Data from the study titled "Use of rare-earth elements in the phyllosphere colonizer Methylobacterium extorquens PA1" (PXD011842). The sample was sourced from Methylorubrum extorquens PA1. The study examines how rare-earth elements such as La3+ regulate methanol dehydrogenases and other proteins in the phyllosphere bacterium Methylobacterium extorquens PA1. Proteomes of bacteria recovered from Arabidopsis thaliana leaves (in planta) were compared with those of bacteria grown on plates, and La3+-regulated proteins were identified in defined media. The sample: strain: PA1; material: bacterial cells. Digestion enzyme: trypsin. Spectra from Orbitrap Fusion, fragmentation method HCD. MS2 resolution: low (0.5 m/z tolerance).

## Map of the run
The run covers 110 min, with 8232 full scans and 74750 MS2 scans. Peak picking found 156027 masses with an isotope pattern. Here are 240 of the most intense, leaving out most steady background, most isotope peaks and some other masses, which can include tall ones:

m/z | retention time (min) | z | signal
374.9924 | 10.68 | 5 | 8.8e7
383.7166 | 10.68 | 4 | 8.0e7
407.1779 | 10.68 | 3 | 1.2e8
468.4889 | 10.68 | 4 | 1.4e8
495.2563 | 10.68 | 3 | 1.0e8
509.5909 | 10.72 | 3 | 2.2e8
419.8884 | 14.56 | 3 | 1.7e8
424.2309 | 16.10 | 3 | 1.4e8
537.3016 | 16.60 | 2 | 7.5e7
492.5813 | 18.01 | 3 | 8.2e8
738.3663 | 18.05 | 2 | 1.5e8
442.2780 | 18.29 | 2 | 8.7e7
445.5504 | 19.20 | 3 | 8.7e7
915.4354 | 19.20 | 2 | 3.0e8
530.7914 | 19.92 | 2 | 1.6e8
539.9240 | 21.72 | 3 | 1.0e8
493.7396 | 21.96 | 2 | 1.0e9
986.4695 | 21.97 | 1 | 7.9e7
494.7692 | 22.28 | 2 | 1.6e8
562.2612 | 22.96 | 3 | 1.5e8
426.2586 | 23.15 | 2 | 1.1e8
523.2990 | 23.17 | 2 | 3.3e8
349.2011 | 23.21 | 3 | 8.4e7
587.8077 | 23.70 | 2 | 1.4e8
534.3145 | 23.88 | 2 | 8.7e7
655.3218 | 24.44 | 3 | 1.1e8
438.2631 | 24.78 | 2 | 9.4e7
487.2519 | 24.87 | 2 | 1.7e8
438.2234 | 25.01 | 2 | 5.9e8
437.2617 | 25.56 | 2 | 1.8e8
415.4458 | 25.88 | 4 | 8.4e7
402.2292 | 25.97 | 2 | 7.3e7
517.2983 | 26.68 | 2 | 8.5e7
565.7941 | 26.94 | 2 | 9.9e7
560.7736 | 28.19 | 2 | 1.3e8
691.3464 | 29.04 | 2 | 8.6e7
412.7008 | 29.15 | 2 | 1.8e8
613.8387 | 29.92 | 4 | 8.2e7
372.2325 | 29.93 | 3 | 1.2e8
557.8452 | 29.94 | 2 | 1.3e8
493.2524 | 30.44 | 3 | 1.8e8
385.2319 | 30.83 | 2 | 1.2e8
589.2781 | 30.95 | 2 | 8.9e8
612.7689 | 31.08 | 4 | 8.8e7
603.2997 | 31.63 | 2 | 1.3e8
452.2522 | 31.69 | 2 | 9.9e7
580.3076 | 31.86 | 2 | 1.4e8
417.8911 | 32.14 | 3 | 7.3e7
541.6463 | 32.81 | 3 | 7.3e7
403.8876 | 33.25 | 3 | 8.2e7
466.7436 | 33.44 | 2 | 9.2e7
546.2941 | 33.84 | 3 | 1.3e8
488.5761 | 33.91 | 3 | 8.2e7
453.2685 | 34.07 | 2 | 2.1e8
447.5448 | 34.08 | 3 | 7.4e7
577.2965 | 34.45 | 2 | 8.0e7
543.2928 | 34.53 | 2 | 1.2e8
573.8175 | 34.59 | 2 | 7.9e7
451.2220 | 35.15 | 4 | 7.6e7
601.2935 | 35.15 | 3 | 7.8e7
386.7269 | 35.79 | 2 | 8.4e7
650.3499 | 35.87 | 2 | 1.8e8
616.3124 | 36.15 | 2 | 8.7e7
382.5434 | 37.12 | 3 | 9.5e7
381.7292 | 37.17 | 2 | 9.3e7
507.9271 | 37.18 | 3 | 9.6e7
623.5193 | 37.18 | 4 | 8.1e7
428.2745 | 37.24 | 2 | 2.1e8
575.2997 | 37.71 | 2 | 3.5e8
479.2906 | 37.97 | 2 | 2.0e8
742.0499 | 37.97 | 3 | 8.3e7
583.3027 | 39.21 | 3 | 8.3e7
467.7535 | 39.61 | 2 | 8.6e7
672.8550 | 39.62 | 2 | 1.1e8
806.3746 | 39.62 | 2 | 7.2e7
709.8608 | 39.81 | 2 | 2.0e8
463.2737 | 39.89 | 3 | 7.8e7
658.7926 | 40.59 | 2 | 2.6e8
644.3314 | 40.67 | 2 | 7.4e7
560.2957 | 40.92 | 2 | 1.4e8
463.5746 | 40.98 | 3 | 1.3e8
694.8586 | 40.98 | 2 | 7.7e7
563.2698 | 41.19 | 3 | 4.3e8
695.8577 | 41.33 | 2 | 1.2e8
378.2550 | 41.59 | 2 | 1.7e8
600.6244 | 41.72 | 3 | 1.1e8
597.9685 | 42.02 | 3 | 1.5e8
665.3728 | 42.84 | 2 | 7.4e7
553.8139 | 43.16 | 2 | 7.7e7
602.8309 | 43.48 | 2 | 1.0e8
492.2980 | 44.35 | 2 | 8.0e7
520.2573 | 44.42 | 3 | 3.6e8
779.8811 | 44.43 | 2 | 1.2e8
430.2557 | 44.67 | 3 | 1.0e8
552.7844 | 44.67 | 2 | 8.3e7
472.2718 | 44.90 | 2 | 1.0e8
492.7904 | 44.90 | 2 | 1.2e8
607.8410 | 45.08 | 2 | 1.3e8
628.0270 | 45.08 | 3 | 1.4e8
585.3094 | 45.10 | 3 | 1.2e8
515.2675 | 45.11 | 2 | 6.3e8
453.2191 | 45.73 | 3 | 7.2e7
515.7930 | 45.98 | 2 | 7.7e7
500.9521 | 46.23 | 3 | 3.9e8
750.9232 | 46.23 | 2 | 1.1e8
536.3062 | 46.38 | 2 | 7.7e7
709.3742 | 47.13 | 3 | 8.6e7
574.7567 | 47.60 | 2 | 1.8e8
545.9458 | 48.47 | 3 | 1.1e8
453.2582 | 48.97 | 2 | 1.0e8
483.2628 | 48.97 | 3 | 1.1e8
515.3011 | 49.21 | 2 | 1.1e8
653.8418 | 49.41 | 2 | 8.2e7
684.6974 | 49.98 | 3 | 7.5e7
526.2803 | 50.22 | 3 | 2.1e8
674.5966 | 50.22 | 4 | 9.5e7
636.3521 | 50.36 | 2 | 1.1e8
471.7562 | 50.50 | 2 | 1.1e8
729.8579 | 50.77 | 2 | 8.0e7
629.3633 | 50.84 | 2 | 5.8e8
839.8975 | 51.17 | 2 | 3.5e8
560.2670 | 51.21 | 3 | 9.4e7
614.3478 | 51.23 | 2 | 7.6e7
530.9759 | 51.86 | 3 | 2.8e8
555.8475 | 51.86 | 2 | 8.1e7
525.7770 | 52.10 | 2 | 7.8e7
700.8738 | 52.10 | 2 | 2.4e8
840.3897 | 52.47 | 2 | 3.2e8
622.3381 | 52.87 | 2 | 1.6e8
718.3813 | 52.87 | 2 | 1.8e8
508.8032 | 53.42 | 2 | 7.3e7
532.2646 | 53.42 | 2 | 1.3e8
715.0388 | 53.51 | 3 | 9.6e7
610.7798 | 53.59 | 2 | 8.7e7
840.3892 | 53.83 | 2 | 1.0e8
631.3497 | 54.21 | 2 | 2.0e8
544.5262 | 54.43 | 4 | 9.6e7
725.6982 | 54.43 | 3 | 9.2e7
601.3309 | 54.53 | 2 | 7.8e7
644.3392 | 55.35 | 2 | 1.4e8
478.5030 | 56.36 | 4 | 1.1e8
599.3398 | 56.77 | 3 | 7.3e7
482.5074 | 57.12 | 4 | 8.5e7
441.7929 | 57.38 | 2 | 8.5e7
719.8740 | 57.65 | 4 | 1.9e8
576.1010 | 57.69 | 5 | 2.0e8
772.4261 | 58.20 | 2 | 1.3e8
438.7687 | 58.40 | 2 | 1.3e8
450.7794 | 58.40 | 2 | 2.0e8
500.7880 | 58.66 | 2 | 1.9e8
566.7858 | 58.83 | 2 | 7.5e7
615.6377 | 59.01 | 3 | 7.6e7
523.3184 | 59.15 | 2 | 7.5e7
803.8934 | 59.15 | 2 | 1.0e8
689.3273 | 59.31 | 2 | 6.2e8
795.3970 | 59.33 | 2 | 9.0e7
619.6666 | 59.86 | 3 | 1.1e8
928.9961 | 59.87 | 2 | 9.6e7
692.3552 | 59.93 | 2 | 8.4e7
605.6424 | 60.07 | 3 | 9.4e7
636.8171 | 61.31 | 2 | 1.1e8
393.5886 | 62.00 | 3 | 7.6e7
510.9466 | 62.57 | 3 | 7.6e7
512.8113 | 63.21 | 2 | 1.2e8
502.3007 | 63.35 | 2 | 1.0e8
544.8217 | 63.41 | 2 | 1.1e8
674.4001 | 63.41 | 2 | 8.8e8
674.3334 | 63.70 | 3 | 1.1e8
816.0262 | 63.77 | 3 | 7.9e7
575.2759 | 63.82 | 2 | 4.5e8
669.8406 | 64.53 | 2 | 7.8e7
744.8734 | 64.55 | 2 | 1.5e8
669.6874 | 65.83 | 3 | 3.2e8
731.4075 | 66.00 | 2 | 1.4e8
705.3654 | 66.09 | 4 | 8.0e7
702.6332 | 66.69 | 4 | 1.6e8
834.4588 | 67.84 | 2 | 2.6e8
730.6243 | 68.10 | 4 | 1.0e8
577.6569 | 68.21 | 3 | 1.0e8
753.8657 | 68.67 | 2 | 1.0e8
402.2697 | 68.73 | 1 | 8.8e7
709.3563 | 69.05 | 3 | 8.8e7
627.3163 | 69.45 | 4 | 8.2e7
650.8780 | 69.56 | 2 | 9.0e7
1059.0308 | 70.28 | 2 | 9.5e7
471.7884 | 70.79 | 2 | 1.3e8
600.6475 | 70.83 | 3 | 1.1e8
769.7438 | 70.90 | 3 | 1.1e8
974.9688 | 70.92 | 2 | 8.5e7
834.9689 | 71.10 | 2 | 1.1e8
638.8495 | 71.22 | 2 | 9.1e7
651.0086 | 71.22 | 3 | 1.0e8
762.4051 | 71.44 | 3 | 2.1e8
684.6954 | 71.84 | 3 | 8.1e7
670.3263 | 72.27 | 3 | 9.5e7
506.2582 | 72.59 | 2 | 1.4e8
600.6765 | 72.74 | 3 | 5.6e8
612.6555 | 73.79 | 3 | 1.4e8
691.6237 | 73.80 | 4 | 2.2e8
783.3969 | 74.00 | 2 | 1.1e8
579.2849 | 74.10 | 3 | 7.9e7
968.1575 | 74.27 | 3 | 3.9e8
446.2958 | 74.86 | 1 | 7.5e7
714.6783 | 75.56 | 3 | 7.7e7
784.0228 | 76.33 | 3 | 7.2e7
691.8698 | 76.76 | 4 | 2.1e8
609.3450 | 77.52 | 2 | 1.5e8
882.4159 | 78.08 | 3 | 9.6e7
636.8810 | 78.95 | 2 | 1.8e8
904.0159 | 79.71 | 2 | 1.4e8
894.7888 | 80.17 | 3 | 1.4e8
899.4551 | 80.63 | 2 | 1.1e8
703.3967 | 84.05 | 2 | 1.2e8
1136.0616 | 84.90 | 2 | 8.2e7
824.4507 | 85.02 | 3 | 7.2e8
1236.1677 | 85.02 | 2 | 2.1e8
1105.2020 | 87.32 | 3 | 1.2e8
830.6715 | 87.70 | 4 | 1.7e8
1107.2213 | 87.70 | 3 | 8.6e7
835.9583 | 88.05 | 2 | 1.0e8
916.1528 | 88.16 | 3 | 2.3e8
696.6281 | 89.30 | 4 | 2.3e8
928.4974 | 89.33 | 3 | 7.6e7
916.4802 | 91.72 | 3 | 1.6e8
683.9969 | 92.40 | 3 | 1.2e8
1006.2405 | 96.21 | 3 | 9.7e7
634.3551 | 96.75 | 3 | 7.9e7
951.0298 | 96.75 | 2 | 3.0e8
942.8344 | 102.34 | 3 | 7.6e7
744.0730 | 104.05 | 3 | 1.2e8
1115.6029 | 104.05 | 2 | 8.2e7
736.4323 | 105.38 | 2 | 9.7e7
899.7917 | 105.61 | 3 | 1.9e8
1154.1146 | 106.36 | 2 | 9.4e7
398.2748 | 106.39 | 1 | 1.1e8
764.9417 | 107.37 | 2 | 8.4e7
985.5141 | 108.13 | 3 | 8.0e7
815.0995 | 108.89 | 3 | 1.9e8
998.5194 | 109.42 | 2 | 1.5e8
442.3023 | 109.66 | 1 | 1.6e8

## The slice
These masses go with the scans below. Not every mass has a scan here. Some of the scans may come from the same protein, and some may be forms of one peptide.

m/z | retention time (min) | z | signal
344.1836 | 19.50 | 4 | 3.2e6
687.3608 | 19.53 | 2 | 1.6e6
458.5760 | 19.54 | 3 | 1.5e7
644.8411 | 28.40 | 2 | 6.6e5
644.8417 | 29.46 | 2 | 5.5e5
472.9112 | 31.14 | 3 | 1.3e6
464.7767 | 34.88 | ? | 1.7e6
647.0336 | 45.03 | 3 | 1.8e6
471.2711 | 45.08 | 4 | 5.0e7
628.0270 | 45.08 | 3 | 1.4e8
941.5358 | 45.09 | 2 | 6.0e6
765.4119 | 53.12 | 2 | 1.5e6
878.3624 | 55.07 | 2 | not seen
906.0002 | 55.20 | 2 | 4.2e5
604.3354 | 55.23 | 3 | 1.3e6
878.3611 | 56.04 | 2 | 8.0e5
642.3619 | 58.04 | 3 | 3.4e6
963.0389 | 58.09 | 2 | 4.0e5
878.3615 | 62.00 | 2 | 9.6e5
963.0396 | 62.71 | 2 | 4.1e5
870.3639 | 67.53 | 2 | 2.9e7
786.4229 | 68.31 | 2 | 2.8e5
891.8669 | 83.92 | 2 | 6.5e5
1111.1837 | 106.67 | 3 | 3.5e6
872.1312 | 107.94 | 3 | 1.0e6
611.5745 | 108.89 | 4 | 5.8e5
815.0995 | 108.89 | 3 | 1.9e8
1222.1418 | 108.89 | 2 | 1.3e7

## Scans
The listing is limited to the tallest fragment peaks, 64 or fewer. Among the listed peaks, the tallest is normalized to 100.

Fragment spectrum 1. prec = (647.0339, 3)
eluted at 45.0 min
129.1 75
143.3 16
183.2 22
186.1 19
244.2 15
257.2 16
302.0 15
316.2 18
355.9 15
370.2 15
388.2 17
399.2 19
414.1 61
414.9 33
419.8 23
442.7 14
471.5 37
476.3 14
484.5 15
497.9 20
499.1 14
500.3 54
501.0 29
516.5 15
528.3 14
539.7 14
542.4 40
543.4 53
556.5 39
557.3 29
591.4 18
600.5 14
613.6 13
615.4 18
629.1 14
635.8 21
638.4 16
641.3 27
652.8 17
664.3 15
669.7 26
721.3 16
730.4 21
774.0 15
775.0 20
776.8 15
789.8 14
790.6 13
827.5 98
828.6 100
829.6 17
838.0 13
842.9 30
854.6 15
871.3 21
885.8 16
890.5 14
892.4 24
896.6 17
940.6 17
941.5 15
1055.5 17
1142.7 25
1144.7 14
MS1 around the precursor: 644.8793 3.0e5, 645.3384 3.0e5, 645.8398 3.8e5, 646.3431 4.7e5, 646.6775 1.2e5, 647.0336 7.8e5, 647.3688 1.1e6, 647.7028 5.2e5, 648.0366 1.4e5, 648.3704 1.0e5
Likeliest peptide: (+57.02)-KAVAELKSDIPDVQAGIK
How sure: 65%
Next best: none
Fragment ions:
827.5	y_8
129.1	y_1-H2O or b_2²⁺
500.3	b_9²⁺
556.5	b_5
641.3	precursor-H2O³⁺
1142.7	y_11
635.8	y_12²⁺
730.4	y_7
186.1	b_1
615.4	y_6
1055.5	y_10
388.2	y_4
940.6	y_9
257.2	b_2
516.5	y_5
776.8	b_14²⁺
528.3	y_10²⁺ or a_5

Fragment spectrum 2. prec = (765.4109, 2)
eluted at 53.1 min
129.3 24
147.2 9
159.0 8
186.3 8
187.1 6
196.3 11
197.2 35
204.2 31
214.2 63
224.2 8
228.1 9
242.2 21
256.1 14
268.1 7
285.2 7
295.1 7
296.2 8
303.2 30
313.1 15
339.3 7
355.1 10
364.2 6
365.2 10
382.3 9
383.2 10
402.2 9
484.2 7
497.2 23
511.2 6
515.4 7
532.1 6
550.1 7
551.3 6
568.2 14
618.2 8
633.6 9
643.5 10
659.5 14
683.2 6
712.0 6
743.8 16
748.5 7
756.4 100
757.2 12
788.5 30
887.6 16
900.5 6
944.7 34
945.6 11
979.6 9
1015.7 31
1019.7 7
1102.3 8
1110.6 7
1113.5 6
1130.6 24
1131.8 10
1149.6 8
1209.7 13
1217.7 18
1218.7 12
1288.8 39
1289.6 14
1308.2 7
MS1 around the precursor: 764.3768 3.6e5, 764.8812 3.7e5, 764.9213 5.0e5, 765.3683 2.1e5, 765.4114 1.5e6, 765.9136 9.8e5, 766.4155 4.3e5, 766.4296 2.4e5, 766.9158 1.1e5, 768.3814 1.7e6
Likeliest peptide: QIASN(+0.98)AGVEGSIVVGK
How sure: 99%
Next best: none
Fragment ions:
756.4	precursor-H2O²⁺
214.2	a_2
1288.8	y_14
944.7	y_10
204.2	y_2
1015.7	y_11
303.2	y_3
788.5	y_8
1130.6	y_12
129.3	y_1-H2O
497.2	b_5-H2O
242.2	b_2
1217.7	y_13
887.6	y_9
313.1	b_3
568.2	b_6-H2O
1289.6	y_14+i
659.5	y_7
1209.7	b_13-H2O
1218.7	y_13+i
945.6	y_10+i
383.2	b_4-NH3
1131.8	y_12+i
643.5	b_7
382.3	b_4-H2O
147.2	y_1
402.2	y_4
186.3	y_2-H2O
224.2	b_2-H2O
296.2	b_3-NH3
1110.6	b_12-H2O
295.1	b_3-H2O
1113.5	y_12-NH3
187.1	y_2-NH3
900.5	a_10

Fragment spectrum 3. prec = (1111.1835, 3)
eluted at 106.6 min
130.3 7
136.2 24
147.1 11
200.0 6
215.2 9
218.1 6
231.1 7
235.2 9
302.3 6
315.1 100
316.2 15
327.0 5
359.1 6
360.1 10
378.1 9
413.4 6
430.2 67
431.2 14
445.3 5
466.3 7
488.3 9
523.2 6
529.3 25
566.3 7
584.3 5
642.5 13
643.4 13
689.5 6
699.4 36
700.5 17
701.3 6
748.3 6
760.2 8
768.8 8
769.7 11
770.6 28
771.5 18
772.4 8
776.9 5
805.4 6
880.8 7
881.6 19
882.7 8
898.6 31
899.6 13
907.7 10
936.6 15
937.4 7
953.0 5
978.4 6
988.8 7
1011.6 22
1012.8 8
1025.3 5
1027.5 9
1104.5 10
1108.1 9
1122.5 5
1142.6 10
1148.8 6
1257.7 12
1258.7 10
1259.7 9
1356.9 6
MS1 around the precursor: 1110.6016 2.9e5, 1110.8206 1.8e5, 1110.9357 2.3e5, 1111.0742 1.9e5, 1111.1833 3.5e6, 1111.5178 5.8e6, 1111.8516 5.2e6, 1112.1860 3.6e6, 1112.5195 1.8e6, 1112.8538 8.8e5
Likeliest peptide: ITDN(+0.98)GGETFGFNAQTEEYVDMIQAGIVDPAK
How sure: 95%
Next best: none
Fragment ions:
315.1	y_3
430.2	y_4
699.4	y_7
898.6	y_9
770.6	y_8
529.3	y_5
136.2	Imm-Y
1011.6	y_10
771.5	y_8+i
700.5	y_7+i
936.6	b_9
431.2	y_4+i
642.5	y_6
899.6	y_9+i
1257.7	y_12
147.1	y_1
1142.6	y_11
1258.7	y_12+i
215.2	b_2
1012.8	y_10+i
768.8	b_15-H2O²⁺
937.4	b_9+i
1356.9	y_13
218.1	y_2
302.3	a_3
445.3	b_4
1122.5	b_11-H2O

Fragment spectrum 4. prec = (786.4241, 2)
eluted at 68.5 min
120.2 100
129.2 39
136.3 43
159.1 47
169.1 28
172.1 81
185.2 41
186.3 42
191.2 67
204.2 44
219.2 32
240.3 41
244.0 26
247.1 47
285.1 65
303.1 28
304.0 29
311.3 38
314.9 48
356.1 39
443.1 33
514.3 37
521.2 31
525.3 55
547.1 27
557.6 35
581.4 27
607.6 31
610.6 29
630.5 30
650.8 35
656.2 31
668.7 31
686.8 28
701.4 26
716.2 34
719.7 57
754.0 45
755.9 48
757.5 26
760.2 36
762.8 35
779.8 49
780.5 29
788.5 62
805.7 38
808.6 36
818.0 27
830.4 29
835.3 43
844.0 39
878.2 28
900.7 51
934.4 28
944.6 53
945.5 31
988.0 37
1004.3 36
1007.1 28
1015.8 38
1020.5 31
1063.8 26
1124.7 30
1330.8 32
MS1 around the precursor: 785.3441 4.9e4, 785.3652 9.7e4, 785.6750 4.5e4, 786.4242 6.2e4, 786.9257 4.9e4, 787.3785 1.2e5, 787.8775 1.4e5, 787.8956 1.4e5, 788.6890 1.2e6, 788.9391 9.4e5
Against scan 2, this peptide measures about 42.03 Da heavier. The peaks in common include that scan's y_2, y_3, y_8, y_10 and y_11.
Likeliest peptide: (+43.01)-QIASNAGVEGSIVVGK
How sure: 90%
Next best: none
Fragment ions:
172.1	b_1
285.1	b_2
788.5	y_8
944.6	y_10
204.2	y_2
356.1	b_3
1015.8	y_11
443.1	b_4
945.5	y_10+i
303.1	y_3

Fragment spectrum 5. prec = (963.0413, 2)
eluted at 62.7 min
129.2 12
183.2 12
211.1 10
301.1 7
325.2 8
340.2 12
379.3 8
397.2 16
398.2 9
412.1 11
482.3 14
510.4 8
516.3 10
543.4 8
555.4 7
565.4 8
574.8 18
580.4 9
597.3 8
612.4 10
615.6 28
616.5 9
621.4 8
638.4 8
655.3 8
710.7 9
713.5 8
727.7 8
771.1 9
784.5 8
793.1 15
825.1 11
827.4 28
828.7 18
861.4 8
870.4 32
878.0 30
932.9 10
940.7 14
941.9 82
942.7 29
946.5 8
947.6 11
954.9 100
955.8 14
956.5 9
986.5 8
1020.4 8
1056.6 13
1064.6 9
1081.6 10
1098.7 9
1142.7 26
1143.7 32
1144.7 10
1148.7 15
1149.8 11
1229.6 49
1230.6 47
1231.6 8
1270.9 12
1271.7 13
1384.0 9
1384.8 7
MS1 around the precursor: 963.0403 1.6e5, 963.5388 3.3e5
Likeliest peptide: K(+43.01)AVAELKSDIPDVQAGIK
How sure: 70%
Next best: none
Fragment ions:
870.4	b_8
878.0	y_17²⁺
615.6	y_6
827.4	y_8
1142.7	y_11
940.7	y_9
129.2	y_1-H2O
1270.9	y_12
1081.6	b_10-NH3
516.3	y_5
616.5	y_6+i
1098.7	b_10
1384.0	y_13
638.4	b_6-NH3
325.2	b_3-NH3
597.3	y_6-H2O
655.3	b_6
713.5	y_7-NH3
1384.8	y_13+i

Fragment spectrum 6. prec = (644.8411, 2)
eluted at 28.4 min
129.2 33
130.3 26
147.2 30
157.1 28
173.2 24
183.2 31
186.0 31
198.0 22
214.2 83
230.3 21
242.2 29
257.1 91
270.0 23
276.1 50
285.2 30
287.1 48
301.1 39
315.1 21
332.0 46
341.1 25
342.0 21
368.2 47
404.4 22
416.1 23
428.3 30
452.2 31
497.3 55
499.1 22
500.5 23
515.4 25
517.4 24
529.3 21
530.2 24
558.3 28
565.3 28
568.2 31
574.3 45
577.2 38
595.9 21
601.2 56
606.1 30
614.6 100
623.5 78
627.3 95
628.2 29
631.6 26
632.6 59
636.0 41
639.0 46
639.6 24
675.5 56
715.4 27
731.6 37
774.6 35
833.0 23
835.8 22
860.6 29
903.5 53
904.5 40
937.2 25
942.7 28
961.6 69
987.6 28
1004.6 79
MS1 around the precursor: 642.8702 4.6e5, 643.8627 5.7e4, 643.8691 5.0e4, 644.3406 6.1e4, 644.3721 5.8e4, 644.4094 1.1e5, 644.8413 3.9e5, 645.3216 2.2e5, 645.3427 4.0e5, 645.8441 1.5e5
Likeliest peptide: VGGATEVEVK(+43.01)EK
How sure: 75%
Next best: none
Fragment ions:
214.2	b_3
1004.6	y_8
675.5	y_5
497.3	b_6-H2O
903.5	y_7
276.1	y_2
368.2	b_5-H2O
636.0	precursor-H2O²⁺
774.6	y_6
129.2	a_2
452.2	y_7²⁺
147.2	y_1
285.2	b_4
987.6	y_8-NH3
157.1	b_2
715.4	a_8
515.4	b_6
529.3	y_4-NH3 or y_9-H2O²⁺

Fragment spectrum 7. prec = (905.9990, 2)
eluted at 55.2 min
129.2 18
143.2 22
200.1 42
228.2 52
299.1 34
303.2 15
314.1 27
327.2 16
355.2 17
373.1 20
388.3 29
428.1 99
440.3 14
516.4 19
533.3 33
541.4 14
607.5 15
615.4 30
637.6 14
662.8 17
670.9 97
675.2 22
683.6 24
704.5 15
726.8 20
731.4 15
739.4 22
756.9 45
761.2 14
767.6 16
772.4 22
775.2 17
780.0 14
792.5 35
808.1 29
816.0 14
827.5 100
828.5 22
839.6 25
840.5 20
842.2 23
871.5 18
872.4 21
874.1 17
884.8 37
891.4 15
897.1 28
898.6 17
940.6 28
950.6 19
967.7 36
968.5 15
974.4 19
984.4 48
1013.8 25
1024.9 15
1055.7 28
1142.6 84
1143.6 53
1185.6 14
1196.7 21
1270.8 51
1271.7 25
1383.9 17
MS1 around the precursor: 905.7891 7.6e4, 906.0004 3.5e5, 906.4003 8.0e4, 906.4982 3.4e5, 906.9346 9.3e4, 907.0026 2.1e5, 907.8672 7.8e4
Likeliest peptide: (+57.02)-AVAELKSDIPDVQAGIK
How sure: 85%
Next best: none
Fragment ions:
827.5	y_8
428.1	b_4
1142.6	y_11
1143.6	y_11+i
228.2	b_2
1270.8	y_12
984.4	b_9
756.9	y_14²⁺
200.1	a_2
792.5	y_15²⁺
299.1	b_3
615.4	y_6
388.3	y_4
940.6	y_9
1055.7	y_10
897.1	precursor-H2O²⁺
1271.7	y_12+i
683.6	y_13-H2O²⁺
842.2	y_16²⁺
739.4	b_7-NH3
828.5	y_8+i
1196.7	b_11
516.4	y_5
871.5	b_8
1383.9	y_13
541.4	b_5

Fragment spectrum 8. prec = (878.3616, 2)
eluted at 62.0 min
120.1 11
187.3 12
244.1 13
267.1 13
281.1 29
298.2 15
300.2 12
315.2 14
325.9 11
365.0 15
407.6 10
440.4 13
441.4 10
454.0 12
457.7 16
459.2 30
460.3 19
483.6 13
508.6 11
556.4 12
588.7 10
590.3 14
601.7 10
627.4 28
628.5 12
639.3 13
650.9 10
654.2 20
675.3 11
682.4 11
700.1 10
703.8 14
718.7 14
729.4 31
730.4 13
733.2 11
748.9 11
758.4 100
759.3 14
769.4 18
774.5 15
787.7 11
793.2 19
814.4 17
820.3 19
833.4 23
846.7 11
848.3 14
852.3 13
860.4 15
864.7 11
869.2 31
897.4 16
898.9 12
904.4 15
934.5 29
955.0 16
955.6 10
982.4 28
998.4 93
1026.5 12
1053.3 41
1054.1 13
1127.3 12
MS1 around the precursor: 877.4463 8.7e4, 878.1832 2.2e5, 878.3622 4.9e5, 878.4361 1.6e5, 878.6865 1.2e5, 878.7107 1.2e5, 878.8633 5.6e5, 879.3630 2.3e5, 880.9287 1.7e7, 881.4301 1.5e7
Likeliest peptide: KDSGAPAMPGGGGM(+15.99)GGMDF
How sure: 65%
Next best: KDSGAPAMPGGGGMGGM(+15.99)DF, probability 20%
The doubt is over which residue is modified.
Fragment ions, assuming the first:
758.4	b_8
998.4	y_11
869.2	precursor-H2O²⁺
729.4	b_17-H2O²⁺
459.2	b_5
281.1	y_2
627.4	b_7
759.3	b_8+i
244.1	b_2
556.4	b_6
628.5	b_7+i
1026.5	b_12
120.1	Imm-F

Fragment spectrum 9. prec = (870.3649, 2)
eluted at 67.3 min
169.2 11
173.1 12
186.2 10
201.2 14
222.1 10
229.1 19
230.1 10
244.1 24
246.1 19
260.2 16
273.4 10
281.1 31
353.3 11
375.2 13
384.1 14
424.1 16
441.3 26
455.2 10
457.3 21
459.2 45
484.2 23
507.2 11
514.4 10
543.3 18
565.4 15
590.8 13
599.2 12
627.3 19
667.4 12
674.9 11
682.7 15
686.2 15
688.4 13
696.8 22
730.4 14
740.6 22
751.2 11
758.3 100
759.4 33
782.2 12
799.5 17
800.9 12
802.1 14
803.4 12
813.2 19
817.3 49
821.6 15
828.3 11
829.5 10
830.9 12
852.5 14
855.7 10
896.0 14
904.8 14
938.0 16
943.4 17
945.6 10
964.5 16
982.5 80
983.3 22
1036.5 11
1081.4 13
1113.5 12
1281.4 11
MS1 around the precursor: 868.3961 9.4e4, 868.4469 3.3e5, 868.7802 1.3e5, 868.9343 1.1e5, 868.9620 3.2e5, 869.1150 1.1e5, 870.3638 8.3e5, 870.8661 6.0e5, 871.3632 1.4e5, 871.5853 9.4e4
Likeliest peptide: KDSGAPAMPGGGGMGGMDF
How sure: 90%
Next best: none
Fragment ions:
758.3	b_8
982.5	y_11
459.2	b_5
759.4	b_8+i
281.1	y_2
441.3	b_5-H2O
244.1	b_2
627.3	b_7
730.4	a_8
1113.5	y_12
828.3	y_9
1281.4	y_14

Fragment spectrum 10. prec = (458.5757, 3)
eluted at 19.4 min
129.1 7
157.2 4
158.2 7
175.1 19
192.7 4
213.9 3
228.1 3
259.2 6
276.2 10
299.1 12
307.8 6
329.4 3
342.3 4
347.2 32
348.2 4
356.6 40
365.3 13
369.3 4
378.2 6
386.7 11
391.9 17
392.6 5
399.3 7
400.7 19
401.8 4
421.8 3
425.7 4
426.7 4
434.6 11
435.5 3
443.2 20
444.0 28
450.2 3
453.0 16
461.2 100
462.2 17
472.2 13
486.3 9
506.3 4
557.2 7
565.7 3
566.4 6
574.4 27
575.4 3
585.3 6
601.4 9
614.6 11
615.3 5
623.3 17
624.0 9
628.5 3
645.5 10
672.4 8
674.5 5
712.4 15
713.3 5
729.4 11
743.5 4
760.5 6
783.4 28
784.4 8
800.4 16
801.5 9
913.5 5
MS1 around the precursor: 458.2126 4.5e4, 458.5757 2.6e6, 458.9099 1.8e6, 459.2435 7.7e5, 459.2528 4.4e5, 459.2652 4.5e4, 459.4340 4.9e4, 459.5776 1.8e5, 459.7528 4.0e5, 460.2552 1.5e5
Likeliest peptide: KDRVDDALNATR
How sure: 99%
Next best: none
Fragment ions:
461.2	y_4
356.6	b_6-H2O²⁺ or b_6-NH3²⁺
347.2	y_3
574.4	y_5
400.7	b_7²⁺ or b_11³⁺
175.1	y_1
623.3	y_11²⁺
462.2	y_4+i
391.9	b_7-H2O²⁺
800.4	b_7
453.0	precursor-H2O³⁺
365.3	b_6²⁺
729.4	b_6
614.6	b_5 or y_11-H2O²⁺
645.5	y_6
276.2	y_2
801.5	b_7+i
259.2	y_2-NH3
760.5	y_7
913.5	b_8
157.2	y_1-H2O
575.4	y_5+i
565.7	y_10²⁺

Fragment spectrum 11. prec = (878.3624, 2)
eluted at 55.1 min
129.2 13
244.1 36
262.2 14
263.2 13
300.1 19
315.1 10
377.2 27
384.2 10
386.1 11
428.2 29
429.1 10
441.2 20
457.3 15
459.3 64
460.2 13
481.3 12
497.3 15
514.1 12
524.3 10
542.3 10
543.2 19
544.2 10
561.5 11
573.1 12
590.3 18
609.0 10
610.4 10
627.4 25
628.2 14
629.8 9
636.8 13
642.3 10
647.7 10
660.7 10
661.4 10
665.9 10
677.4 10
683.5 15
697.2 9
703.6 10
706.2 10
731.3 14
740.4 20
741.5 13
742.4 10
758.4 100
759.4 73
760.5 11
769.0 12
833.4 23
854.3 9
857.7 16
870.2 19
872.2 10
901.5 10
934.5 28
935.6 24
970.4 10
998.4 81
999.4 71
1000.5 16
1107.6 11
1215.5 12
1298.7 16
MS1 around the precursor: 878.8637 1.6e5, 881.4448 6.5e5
Compared with scan 9, this peptide measures about 15.99 Da heavier. Recurring here: scan 9's b_2, b_5, b_7 and b_8. Shifted by that mass: that scan's y_11 to 998.4.
Likeliest peptide: KDSGAPAMPGGGGMGGM(+15.99)DF
How sure: 85%
Next best: none
Fragment ions:
758.4	b_8
998.4	y_11
459.3	b_5
244.1	b_2
428.2	y_3
627.4	b_7
740.4	b_8-H2O
441.2	b_5-H2O
460.2	b_5+i
901.5	y_10
429.1	y_3+i
542.3	y_5

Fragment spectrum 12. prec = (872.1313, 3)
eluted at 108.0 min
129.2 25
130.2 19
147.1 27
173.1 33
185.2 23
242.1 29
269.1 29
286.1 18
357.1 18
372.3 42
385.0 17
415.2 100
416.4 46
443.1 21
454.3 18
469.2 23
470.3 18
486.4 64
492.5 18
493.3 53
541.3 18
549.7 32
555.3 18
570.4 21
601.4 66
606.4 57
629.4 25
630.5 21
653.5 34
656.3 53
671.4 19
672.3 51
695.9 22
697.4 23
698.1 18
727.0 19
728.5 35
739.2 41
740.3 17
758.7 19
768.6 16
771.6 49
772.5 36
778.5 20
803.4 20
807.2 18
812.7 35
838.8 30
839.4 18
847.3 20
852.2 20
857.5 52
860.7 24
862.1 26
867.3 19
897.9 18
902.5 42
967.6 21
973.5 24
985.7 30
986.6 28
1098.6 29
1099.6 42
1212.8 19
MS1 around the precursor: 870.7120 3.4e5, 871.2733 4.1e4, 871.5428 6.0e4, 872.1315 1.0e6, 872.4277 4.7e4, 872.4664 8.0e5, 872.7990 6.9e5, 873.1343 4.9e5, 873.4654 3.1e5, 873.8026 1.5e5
Likeliest peptide: TALQDAASVAGLLVTTEAMVADAPK(+43.01)K
How sure: 90%
Next best: none
Fragment ions:
415.2	y_3
601.4	y_5
486.4	y_4
606.4	b_13²⁺
656.3	b_14²⁺
857.5	b_9
672.3	y_6
771.6	y_7
902.5	y_8
812.7	b_17-H2O²⁺
173.1	b_2
838.8	y_25³⁺
985.7	b_11
1098.6	b_12
147.1	y_1
129.2	y_1-H2O
973.5	y_9
697.4	b_15-H2O²⁺
967.6	b_11-H2O
671.4	b_7
1212.8	y_24-H2O²⁺
286.1	b_3
839.4	b_9-H2O

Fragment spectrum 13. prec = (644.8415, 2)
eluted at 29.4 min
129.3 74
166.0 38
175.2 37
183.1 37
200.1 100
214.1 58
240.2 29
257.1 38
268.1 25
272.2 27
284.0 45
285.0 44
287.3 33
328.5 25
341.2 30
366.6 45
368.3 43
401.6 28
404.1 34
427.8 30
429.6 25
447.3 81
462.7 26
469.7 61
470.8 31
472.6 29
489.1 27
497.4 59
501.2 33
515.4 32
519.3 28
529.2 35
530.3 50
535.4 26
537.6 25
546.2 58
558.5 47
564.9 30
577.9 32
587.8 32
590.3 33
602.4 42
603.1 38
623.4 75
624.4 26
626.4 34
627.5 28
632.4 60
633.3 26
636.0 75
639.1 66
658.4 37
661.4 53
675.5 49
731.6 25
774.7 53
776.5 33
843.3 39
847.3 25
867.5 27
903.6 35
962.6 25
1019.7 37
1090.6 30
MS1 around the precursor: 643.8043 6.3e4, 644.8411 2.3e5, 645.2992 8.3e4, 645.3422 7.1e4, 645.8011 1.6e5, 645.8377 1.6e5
Likeliest peptide: VGGATEVEVK(+43.01)EK
How sure: 75%
Next best: VGGATEVEVKEK(+43.01), probability 15%
The doubt is over which residue is modified.
Fragment ions, assuming the first:
447.3	y_3
636.0	precursor-H2O²⁺
129.3	a_2 or y_1-H2O
214.1	b_3
546.2	y_4
774.7	y_6
675.5	y_5
368.3	b_5-H2O
903.6	y_7
515.4	b_6

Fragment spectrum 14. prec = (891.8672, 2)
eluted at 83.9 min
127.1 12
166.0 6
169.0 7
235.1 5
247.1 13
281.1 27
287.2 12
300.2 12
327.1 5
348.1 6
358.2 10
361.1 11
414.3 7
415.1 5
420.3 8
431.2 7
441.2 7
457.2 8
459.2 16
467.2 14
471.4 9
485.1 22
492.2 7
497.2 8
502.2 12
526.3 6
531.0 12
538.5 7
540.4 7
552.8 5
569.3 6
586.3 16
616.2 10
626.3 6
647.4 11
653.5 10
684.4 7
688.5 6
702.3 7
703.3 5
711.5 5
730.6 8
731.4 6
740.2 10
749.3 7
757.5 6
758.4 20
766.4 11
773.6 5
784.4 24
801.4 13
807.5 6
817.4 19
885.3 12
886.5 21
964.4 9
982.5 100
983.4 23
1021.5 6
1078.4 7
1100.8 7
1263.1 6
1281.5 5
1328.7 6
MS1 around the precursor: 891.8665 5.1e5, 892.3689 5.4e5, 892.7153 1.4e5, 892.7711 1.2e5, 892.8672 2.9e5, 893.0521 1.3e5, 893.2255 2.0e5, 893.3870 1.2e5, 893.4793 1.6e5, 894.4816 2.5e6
Likeliest peptide: (+43.01)-KDSGAPAMPGGGGMGGMDF
How sure: 20%
Next best: K(+43.01)DSGAPAMPGGGGMGGMDF, probability 20%
The doubt is over which residue is modified.
Fragment ions, assuming the first:
982.5	y_11
281.1	y_2
784.4	b_8-NH3
983.4	y_11+i
485.1	b_5-NH3
801.4	b_8
502.2	b_5
885.3	y_10
287.2	b_2
964.4	y_11-H2O
431.2	b_4
414.3	b_4-NH3
526.3	y_5
166.0	y_1
1281.5	y_14

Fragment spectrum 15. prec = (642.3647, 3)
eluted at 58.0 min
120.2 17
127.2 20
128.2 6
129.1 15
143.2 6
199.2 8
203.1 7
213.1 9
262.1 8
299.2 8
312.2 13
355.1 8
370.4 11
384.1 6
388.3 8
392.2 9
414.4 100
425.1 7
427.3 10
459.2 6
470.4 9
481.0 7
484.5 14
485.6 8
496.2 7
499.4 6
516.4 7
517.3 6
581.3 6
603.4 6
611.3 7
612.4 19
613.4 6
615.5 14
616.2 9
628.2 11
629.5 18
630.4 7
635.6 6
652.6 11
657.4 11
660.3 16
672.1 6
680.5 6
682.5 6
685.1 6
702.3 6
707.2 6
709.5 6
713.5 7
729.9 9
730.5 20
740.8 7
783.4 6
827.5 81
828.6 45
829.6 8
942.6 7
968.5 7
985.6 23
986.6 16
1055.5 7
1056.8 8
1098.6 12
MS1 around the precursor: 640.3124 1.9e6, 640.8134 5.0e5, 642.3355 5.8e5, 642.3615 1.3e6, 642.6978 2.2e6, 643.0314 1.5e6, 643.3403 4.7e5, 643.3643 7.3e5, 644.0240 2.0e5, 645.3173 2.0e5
Against scan 7, this peptide measures about 114.09 Da heavier. The peaks in common include that scan's y_4, y_5, y_6 and y_8. Moved by the same mass: scan 7's b_8 to 985.6 (b_9 here), b_9 to 1098.6 (b_10 here).
Likeliest peptide: KAVAELK(+43.01)SDIPDVQAGIK
How sure: 90%
Next best: none
Fragment ions:
414.4	y_8²⁺
827.5	y_8
828.6	y_8+i
985.6	b_9
730.5	y_7
612.4	b_6
986.6	b_9+i
129.1	y_1-H2O
615.5	y_6
484.5	b_9-H2O²⁺
1098.6	b_10
657.4	y_12²⁺
370.4	b_4
392.2	b_7²⁺
388.3	y_4
516.4	y_5
613.4	b_6+i

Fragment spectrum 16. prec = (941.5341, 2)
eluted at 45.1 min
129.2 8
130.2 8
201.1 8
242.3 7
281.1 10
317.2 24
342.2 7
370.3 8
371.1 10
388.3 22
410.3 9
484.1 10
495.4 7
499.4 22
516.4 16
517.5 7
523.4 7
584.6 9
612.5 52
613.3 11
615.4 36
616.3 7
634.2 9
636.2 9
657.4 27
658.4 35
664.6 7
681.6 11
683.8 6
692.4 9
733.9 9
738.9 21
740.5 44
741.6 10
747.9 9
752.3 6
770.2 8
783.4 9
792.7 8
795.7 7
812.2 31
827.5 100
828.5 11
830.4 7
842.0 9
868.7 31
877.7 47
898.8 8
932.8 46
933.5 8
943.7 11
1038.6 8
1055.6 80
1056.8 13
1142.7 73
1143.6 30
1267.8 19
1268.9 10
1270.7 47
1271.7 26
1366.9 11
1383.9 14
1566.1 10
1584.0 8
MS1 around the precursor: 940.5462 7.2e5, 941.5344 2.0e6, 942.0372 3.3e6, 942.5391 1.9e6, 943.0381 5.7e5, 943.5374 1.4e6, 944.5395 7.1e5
Against scan 15, the neutral mass is about 43.02 Da lighter. The peaks in common include scan 15's b_4, b_6, y_4, y_5 and y_6. Shifted by that mass, divided by the ion's charge: that scan's y_12²⁺ to 636.2.
Likeliest peptide: KAVAELKSDIPDVQAGIK
How sure: 99%
Next best: none
Fragment ions:
827.5	y_8 or b_8
1055.6	y_10
1142.7	y_11
612.5	b_6
1270.7	y_12
877.7	y_17²⁺
932.8	precursor-H2O²⁺
740.5	b_7
615.4	y_6
812.2	b_16²⁺
868.7	b_17²⁺ or y_17-H2O²⁺
1143.6	y_11+i
1271.7	y_12+i
317.2	y_3
499.4	b_5
388.3	y_4
1267.8	b_12
516.4	y_5
1383.9	y_13
1056.8	y_10+i
613.3	b_6+i
1366.9	b_13
741.6	b_7+i
1268.9	b_12+i
747.9	b_14²⁺ or y_14-H2O²⁺
842.0	y_16²⁺
636.2	y_12²⁺
783.4	b_15²⁺ or y_15-H2O²⁺
692.4	y_13²⁺
792.7	y_15²⁺
129.2	y_1-H2O
370.3	b_4
1584.0	y_15
616.3	y_6+i
517.5	y_5+i
242.3	y_2-H2O
342.2	a_4

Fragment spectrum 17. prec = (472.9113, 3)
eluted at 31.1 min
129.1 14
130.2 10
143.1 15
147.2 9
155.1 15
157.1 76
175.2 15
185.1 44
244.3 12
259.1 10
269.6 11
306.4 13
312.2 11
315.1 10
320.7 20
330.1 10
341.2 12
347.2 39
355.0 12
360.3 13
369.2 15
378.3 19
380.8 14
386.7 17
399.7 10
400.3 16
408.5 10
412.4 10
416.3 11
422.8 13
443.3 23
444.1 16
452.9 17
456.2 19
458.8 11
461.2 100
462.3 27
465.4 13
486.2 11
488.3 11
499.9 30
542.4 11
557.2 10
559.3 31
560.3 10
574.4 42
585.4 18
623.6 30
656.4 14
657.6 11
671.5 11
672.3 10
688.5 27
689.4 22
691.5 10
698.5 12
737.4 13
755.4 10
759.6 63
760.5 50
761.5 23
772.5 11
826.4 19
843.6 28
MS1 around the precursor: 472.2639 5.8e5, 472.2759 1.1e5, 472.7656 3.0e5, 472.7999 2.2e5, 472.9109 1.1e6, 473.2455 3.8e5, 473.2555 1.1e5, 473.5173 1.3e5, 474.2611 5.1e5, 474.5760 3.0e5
Compared with scan 10, this peptide measures about 43.01 Da heavier. Shared peaks include that scan's y_1, y_3, y_4, y_5 and y_11²⁺. Shifted by that mass, divided by the ion's charge: scan 10's b_6 to 772.5, b_6²⁺ to 386.7, b_7 to 843.6.
Likeliest peptide: K(+43.01)DRVDDALNATR
How sure: 60%
Next best: (+43.01)-KDRVDDALNATR, probability 25%
The doubt is over which residue is modified.
Fragment ions, assuming the first:
461.2	y_4
157.1	y_1-H2O
574.4	y_5
347.2	y_3
623.6	y_11²⁺
843.6	b_7
462.3	y_4+i
443.3	b_3
386.7	b_6²⁺
175.2	y_1
380.8	y_7²⁺
542.4	b_4
772.5	b_6

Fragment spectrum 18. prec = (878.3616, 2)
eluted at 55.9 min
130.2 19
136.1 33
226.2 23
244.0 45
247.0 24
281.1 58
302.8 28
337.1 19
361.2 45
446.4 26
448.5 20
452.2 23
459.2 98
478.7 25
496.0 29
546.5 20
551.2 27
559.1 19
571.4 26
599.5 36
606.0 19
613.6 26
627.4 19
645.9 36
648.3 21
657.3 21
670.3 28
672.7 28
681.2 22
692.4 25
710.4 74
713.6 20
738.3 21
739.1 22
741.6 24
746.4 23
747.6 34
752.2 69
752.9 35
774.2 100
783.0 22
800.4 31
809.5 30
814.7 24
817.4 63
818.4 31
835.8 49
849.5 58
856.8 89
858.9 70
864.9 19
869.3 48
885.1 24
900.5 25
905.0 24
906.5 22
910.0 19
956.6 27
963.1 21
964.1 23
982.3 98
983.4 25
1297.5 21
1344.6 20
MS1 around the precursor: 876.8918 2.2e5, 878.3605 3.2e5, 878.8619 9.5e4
Same precursor as scan 11. A modification may sit on another residue here, which would move the fragments between the two sites. The peaks in common include scan 11's b_2, b_5 and b_7.
Likeliest peptide: KDSGAPAM(+15.99)PGGGGMGGMDF
How sure: 90%
Next best: none
Fragment ions:
774.2	b_8
459.2	b_5
982.3	y_11
281.1	y_2
869.3	precursor-H2O²⁺
244.0	b_2
672.7	b_16²⁺
983.4	y_11+i
226.2	b_2-H2O
746.4	a_8
657.3	y_6
1297.5	y_14
738.3	b_17²⁺
1344.6	b_16
627.4	b_7

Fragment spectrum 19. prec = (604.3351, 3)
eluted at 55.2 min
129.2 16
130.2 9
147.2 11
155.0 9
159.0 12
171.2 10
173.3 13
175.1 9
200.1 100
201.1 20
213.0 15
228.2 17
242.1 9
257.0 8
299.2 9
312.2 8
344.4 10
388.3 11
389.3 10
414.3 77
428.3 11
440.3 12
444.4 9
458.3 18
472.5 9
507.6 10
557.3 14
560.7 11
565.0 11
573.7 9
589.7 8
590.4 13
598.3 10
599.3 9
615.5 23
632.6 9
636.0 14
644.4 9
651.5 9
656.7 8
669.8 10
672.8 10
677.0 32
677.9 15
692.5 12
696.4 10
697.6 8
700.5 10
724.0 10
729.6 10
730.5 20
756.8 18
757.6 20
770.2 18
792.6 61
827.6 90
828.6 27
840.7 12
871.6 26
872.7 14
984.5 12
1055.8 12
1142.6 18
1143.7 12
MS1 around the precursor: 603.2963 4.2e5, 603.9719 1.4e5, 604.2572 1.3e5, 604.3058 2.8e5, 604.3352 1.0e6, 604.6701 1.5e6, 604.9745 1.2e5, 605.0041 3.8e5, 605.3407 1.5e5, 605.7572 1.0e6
The same neutral mass as scan 7, in a different charge state and at about the same time. Recurring here: that scan's b_3, b_4, b_8, y_4, y_6, y_8, y_10 and y_15²⁺.
Likeliest peptide: (+57.02)-AVAELKSDIPDVQAGIK
How sure: 70%
Next best: none
Fragment ions:
827.6	y_8
414.3	y_8²⁺
792.6	y_15²⁺
828.6	y_8+i
871.6	b_8
615.5	y_6
730.5	y_7
228.2	b_2
129.2	b_1
636.0	y_12²⁺
872.7	b_8+i
692.5	y_13²⁺
1055.8	y_10
428.3	b_4
388.3	y_4
147.2	y_1
651.5	b_6-H2O
299.2	b_3

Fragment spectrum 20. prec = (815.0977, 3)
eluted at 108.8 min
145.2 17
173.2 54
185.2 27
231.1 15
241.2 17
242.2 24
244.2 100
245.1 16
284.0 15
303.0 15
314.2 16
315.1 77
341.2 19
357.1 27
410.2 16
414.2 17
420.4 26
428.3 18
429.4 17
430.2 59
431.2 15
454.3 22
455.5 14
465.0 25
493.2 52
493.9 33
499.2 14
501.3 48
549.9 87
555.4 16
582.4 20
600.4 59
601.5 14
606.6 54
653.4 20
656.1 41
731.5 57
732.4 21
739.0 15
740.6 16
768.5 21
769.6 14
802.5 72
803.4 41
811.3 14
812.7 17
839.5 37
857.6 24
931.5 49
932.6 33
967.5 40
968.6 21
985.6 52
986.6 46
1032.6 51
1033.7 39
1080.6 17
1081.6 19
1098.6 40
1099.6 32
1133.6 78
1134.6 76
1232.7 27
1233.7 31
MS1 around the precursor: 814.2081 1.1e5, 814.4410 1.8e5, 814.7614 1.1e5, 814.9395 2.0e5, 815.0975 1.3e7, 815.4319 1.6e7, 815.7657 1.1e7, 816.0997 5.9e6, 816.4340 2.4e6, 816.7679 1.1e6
Against scan 12, the neutral mass is about 171.10 Da lighter. Shared peaks include that scan's b_2, b_11, b_12, b_13²⁺ and b_14²⁺. Moved by the same mass: scan 12's y_3 to 244.2 (y_2 here), y_4 to 315.1 (y_3 here), y_5 to 430.2 (y_4 here), y_6 to 501.3 (y_5 here), y_7 to 600.4 (y_6 here).
Likeliest peptide: TALQDAASVAGLLVTTEAMVADAPK
How sure: 99%
Next best: none
Fragment ions:
244.2	y_2
549.9	b_12²⁺
1133.6	y_11
315.1	y_3
802.5	y_8
430.2	y_4
600.4	y_6
731.5	y_7
173.2	b_2
606.6	b_13²⁺
985.6	b_11
1032.6	y_10
931.5	y_9
501.3	y_5
803.4	y_8+i
656.1	b_14²⁺
1098.6	b_12
1033.7	y_10+i
932.6	y_9+i
1099.6	b_12+i
1232.7	y_12
465.0	b_10²⁺
732.4	y_7+i
582.4	y_6-H2O or b_6-H2O
653.4	b_7-H2O
1081.6	b_12-NH3
145.2	a_2
812.7	b_17-H2O²⁺
1080.6	b_12-H2O
414.2	b_4
431.2	y_4+i
601.5	y_6+i

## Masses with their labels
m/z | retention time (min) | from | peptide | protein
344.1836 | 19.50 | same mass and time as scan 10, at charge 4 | KDRVDDALNATR | groEL
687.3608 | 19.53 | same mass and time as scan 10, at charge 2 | KDRVDDALNATR | groEL
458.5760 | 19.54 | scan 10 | KDRVDDALNATR | groEL
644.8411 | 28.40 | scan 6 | VGGATEVEVK(+43.01)EK (uncertain) | groEL, if the peptide is right
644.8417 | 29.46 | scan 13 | VGGATEVEVK(+43.01)EK (site uncertain) | groEL
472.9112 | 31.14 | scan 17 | K(+43.01)DRVDDALNATR (site uncertain) | groEL
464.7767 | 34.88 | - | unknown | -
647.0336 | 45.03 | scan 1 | (+57.02)-KAVAELKSDIPDVQAGIK (uncertain) | groEL, if the peptide is right
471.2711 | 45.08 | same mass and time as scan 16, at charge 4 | KAVAELKSDIPDVQAGIK | groEL
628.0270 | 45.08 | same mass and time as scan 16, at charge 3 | KAVAELKSDIPDVQAGIK | groEL
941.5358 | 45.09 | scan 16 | KAVAELKSDIPDVQAGIK | groEL
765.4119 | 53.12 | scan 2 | QIASN(+0.98)AGVEGSIVVGK | groEL
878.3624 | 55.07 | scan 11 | KDSGAPAMPGGGGMGGM(+15.99)DF | groEL
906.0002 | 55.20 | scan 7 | (+57.02)-AVAELKSDIPDVQAGIK | groEL
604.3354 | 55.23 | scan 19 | (+57.02)-AVAELKSDIPDVQAGIK (uncertain) | groEL, if the peptide is right
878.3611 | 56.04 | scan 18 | KDSGAPAM(+15.99)PGGGGMGGMDF | groEL
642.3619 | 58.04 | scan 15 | KAVAELK(+43.01)SDIPDVQAGIK | groEL
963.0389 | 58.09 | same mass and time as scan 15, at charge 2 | KAVAELK(+43.01)SDIPDVQAGIK | groEL
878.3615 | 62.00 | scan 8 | KDSGAPAMPGGGGM(+15.99)GGMDF (site uncertain) | groEL
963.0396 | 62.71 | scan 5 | K(+43.01)AVAELKSDIPDVQAGIK (uncertain) | groEL, if the peptide is right
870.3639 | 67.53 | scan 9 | KDSGAPAMPGGGGMGGMDF | groEL
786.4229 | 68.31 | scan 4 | (+43.01)-QIASNAGVEGSIVVGK | groEL
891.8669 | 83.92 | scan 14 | (+43.01)-KDSGAPAMPGGGGMGGMDF (only a guess) | groEL, if the peptide is right
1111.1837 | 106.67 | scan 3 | ITDN(+0.98)GGETFGFNAQTEEYVDMIQAGIVDPAK | groEL
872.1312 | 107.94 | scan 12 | TALQDAASVAGLLVTTEAMVADAPK(+43.01)K | groEL
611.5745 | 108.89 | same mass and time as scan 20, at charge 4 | TALQDAASVAGLLVTTEAMVADAPK | groEL
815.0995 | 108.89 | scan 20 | TALQDAASVAGLLVTTEAMVADAPK | groEL
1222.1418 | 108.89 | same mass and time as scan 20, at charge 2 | TALQDAASVAGLLVTTEAMVADAPK | groEL

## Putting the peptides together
- Scans 2, 3, 4, 7, 8, 9, 10, 11, 12, 13, 15, 16, 17, 18 and 20: 9 peptides of Chaperonin GroEL (groEL, A0A1S1NYT7, Methylorubrum extorquens). These scans cover residues 381-404, 424-441, 453-499 and 503-546 of its 546 residues. Scans 1, 5, 6, 14 and 19 may belong here too.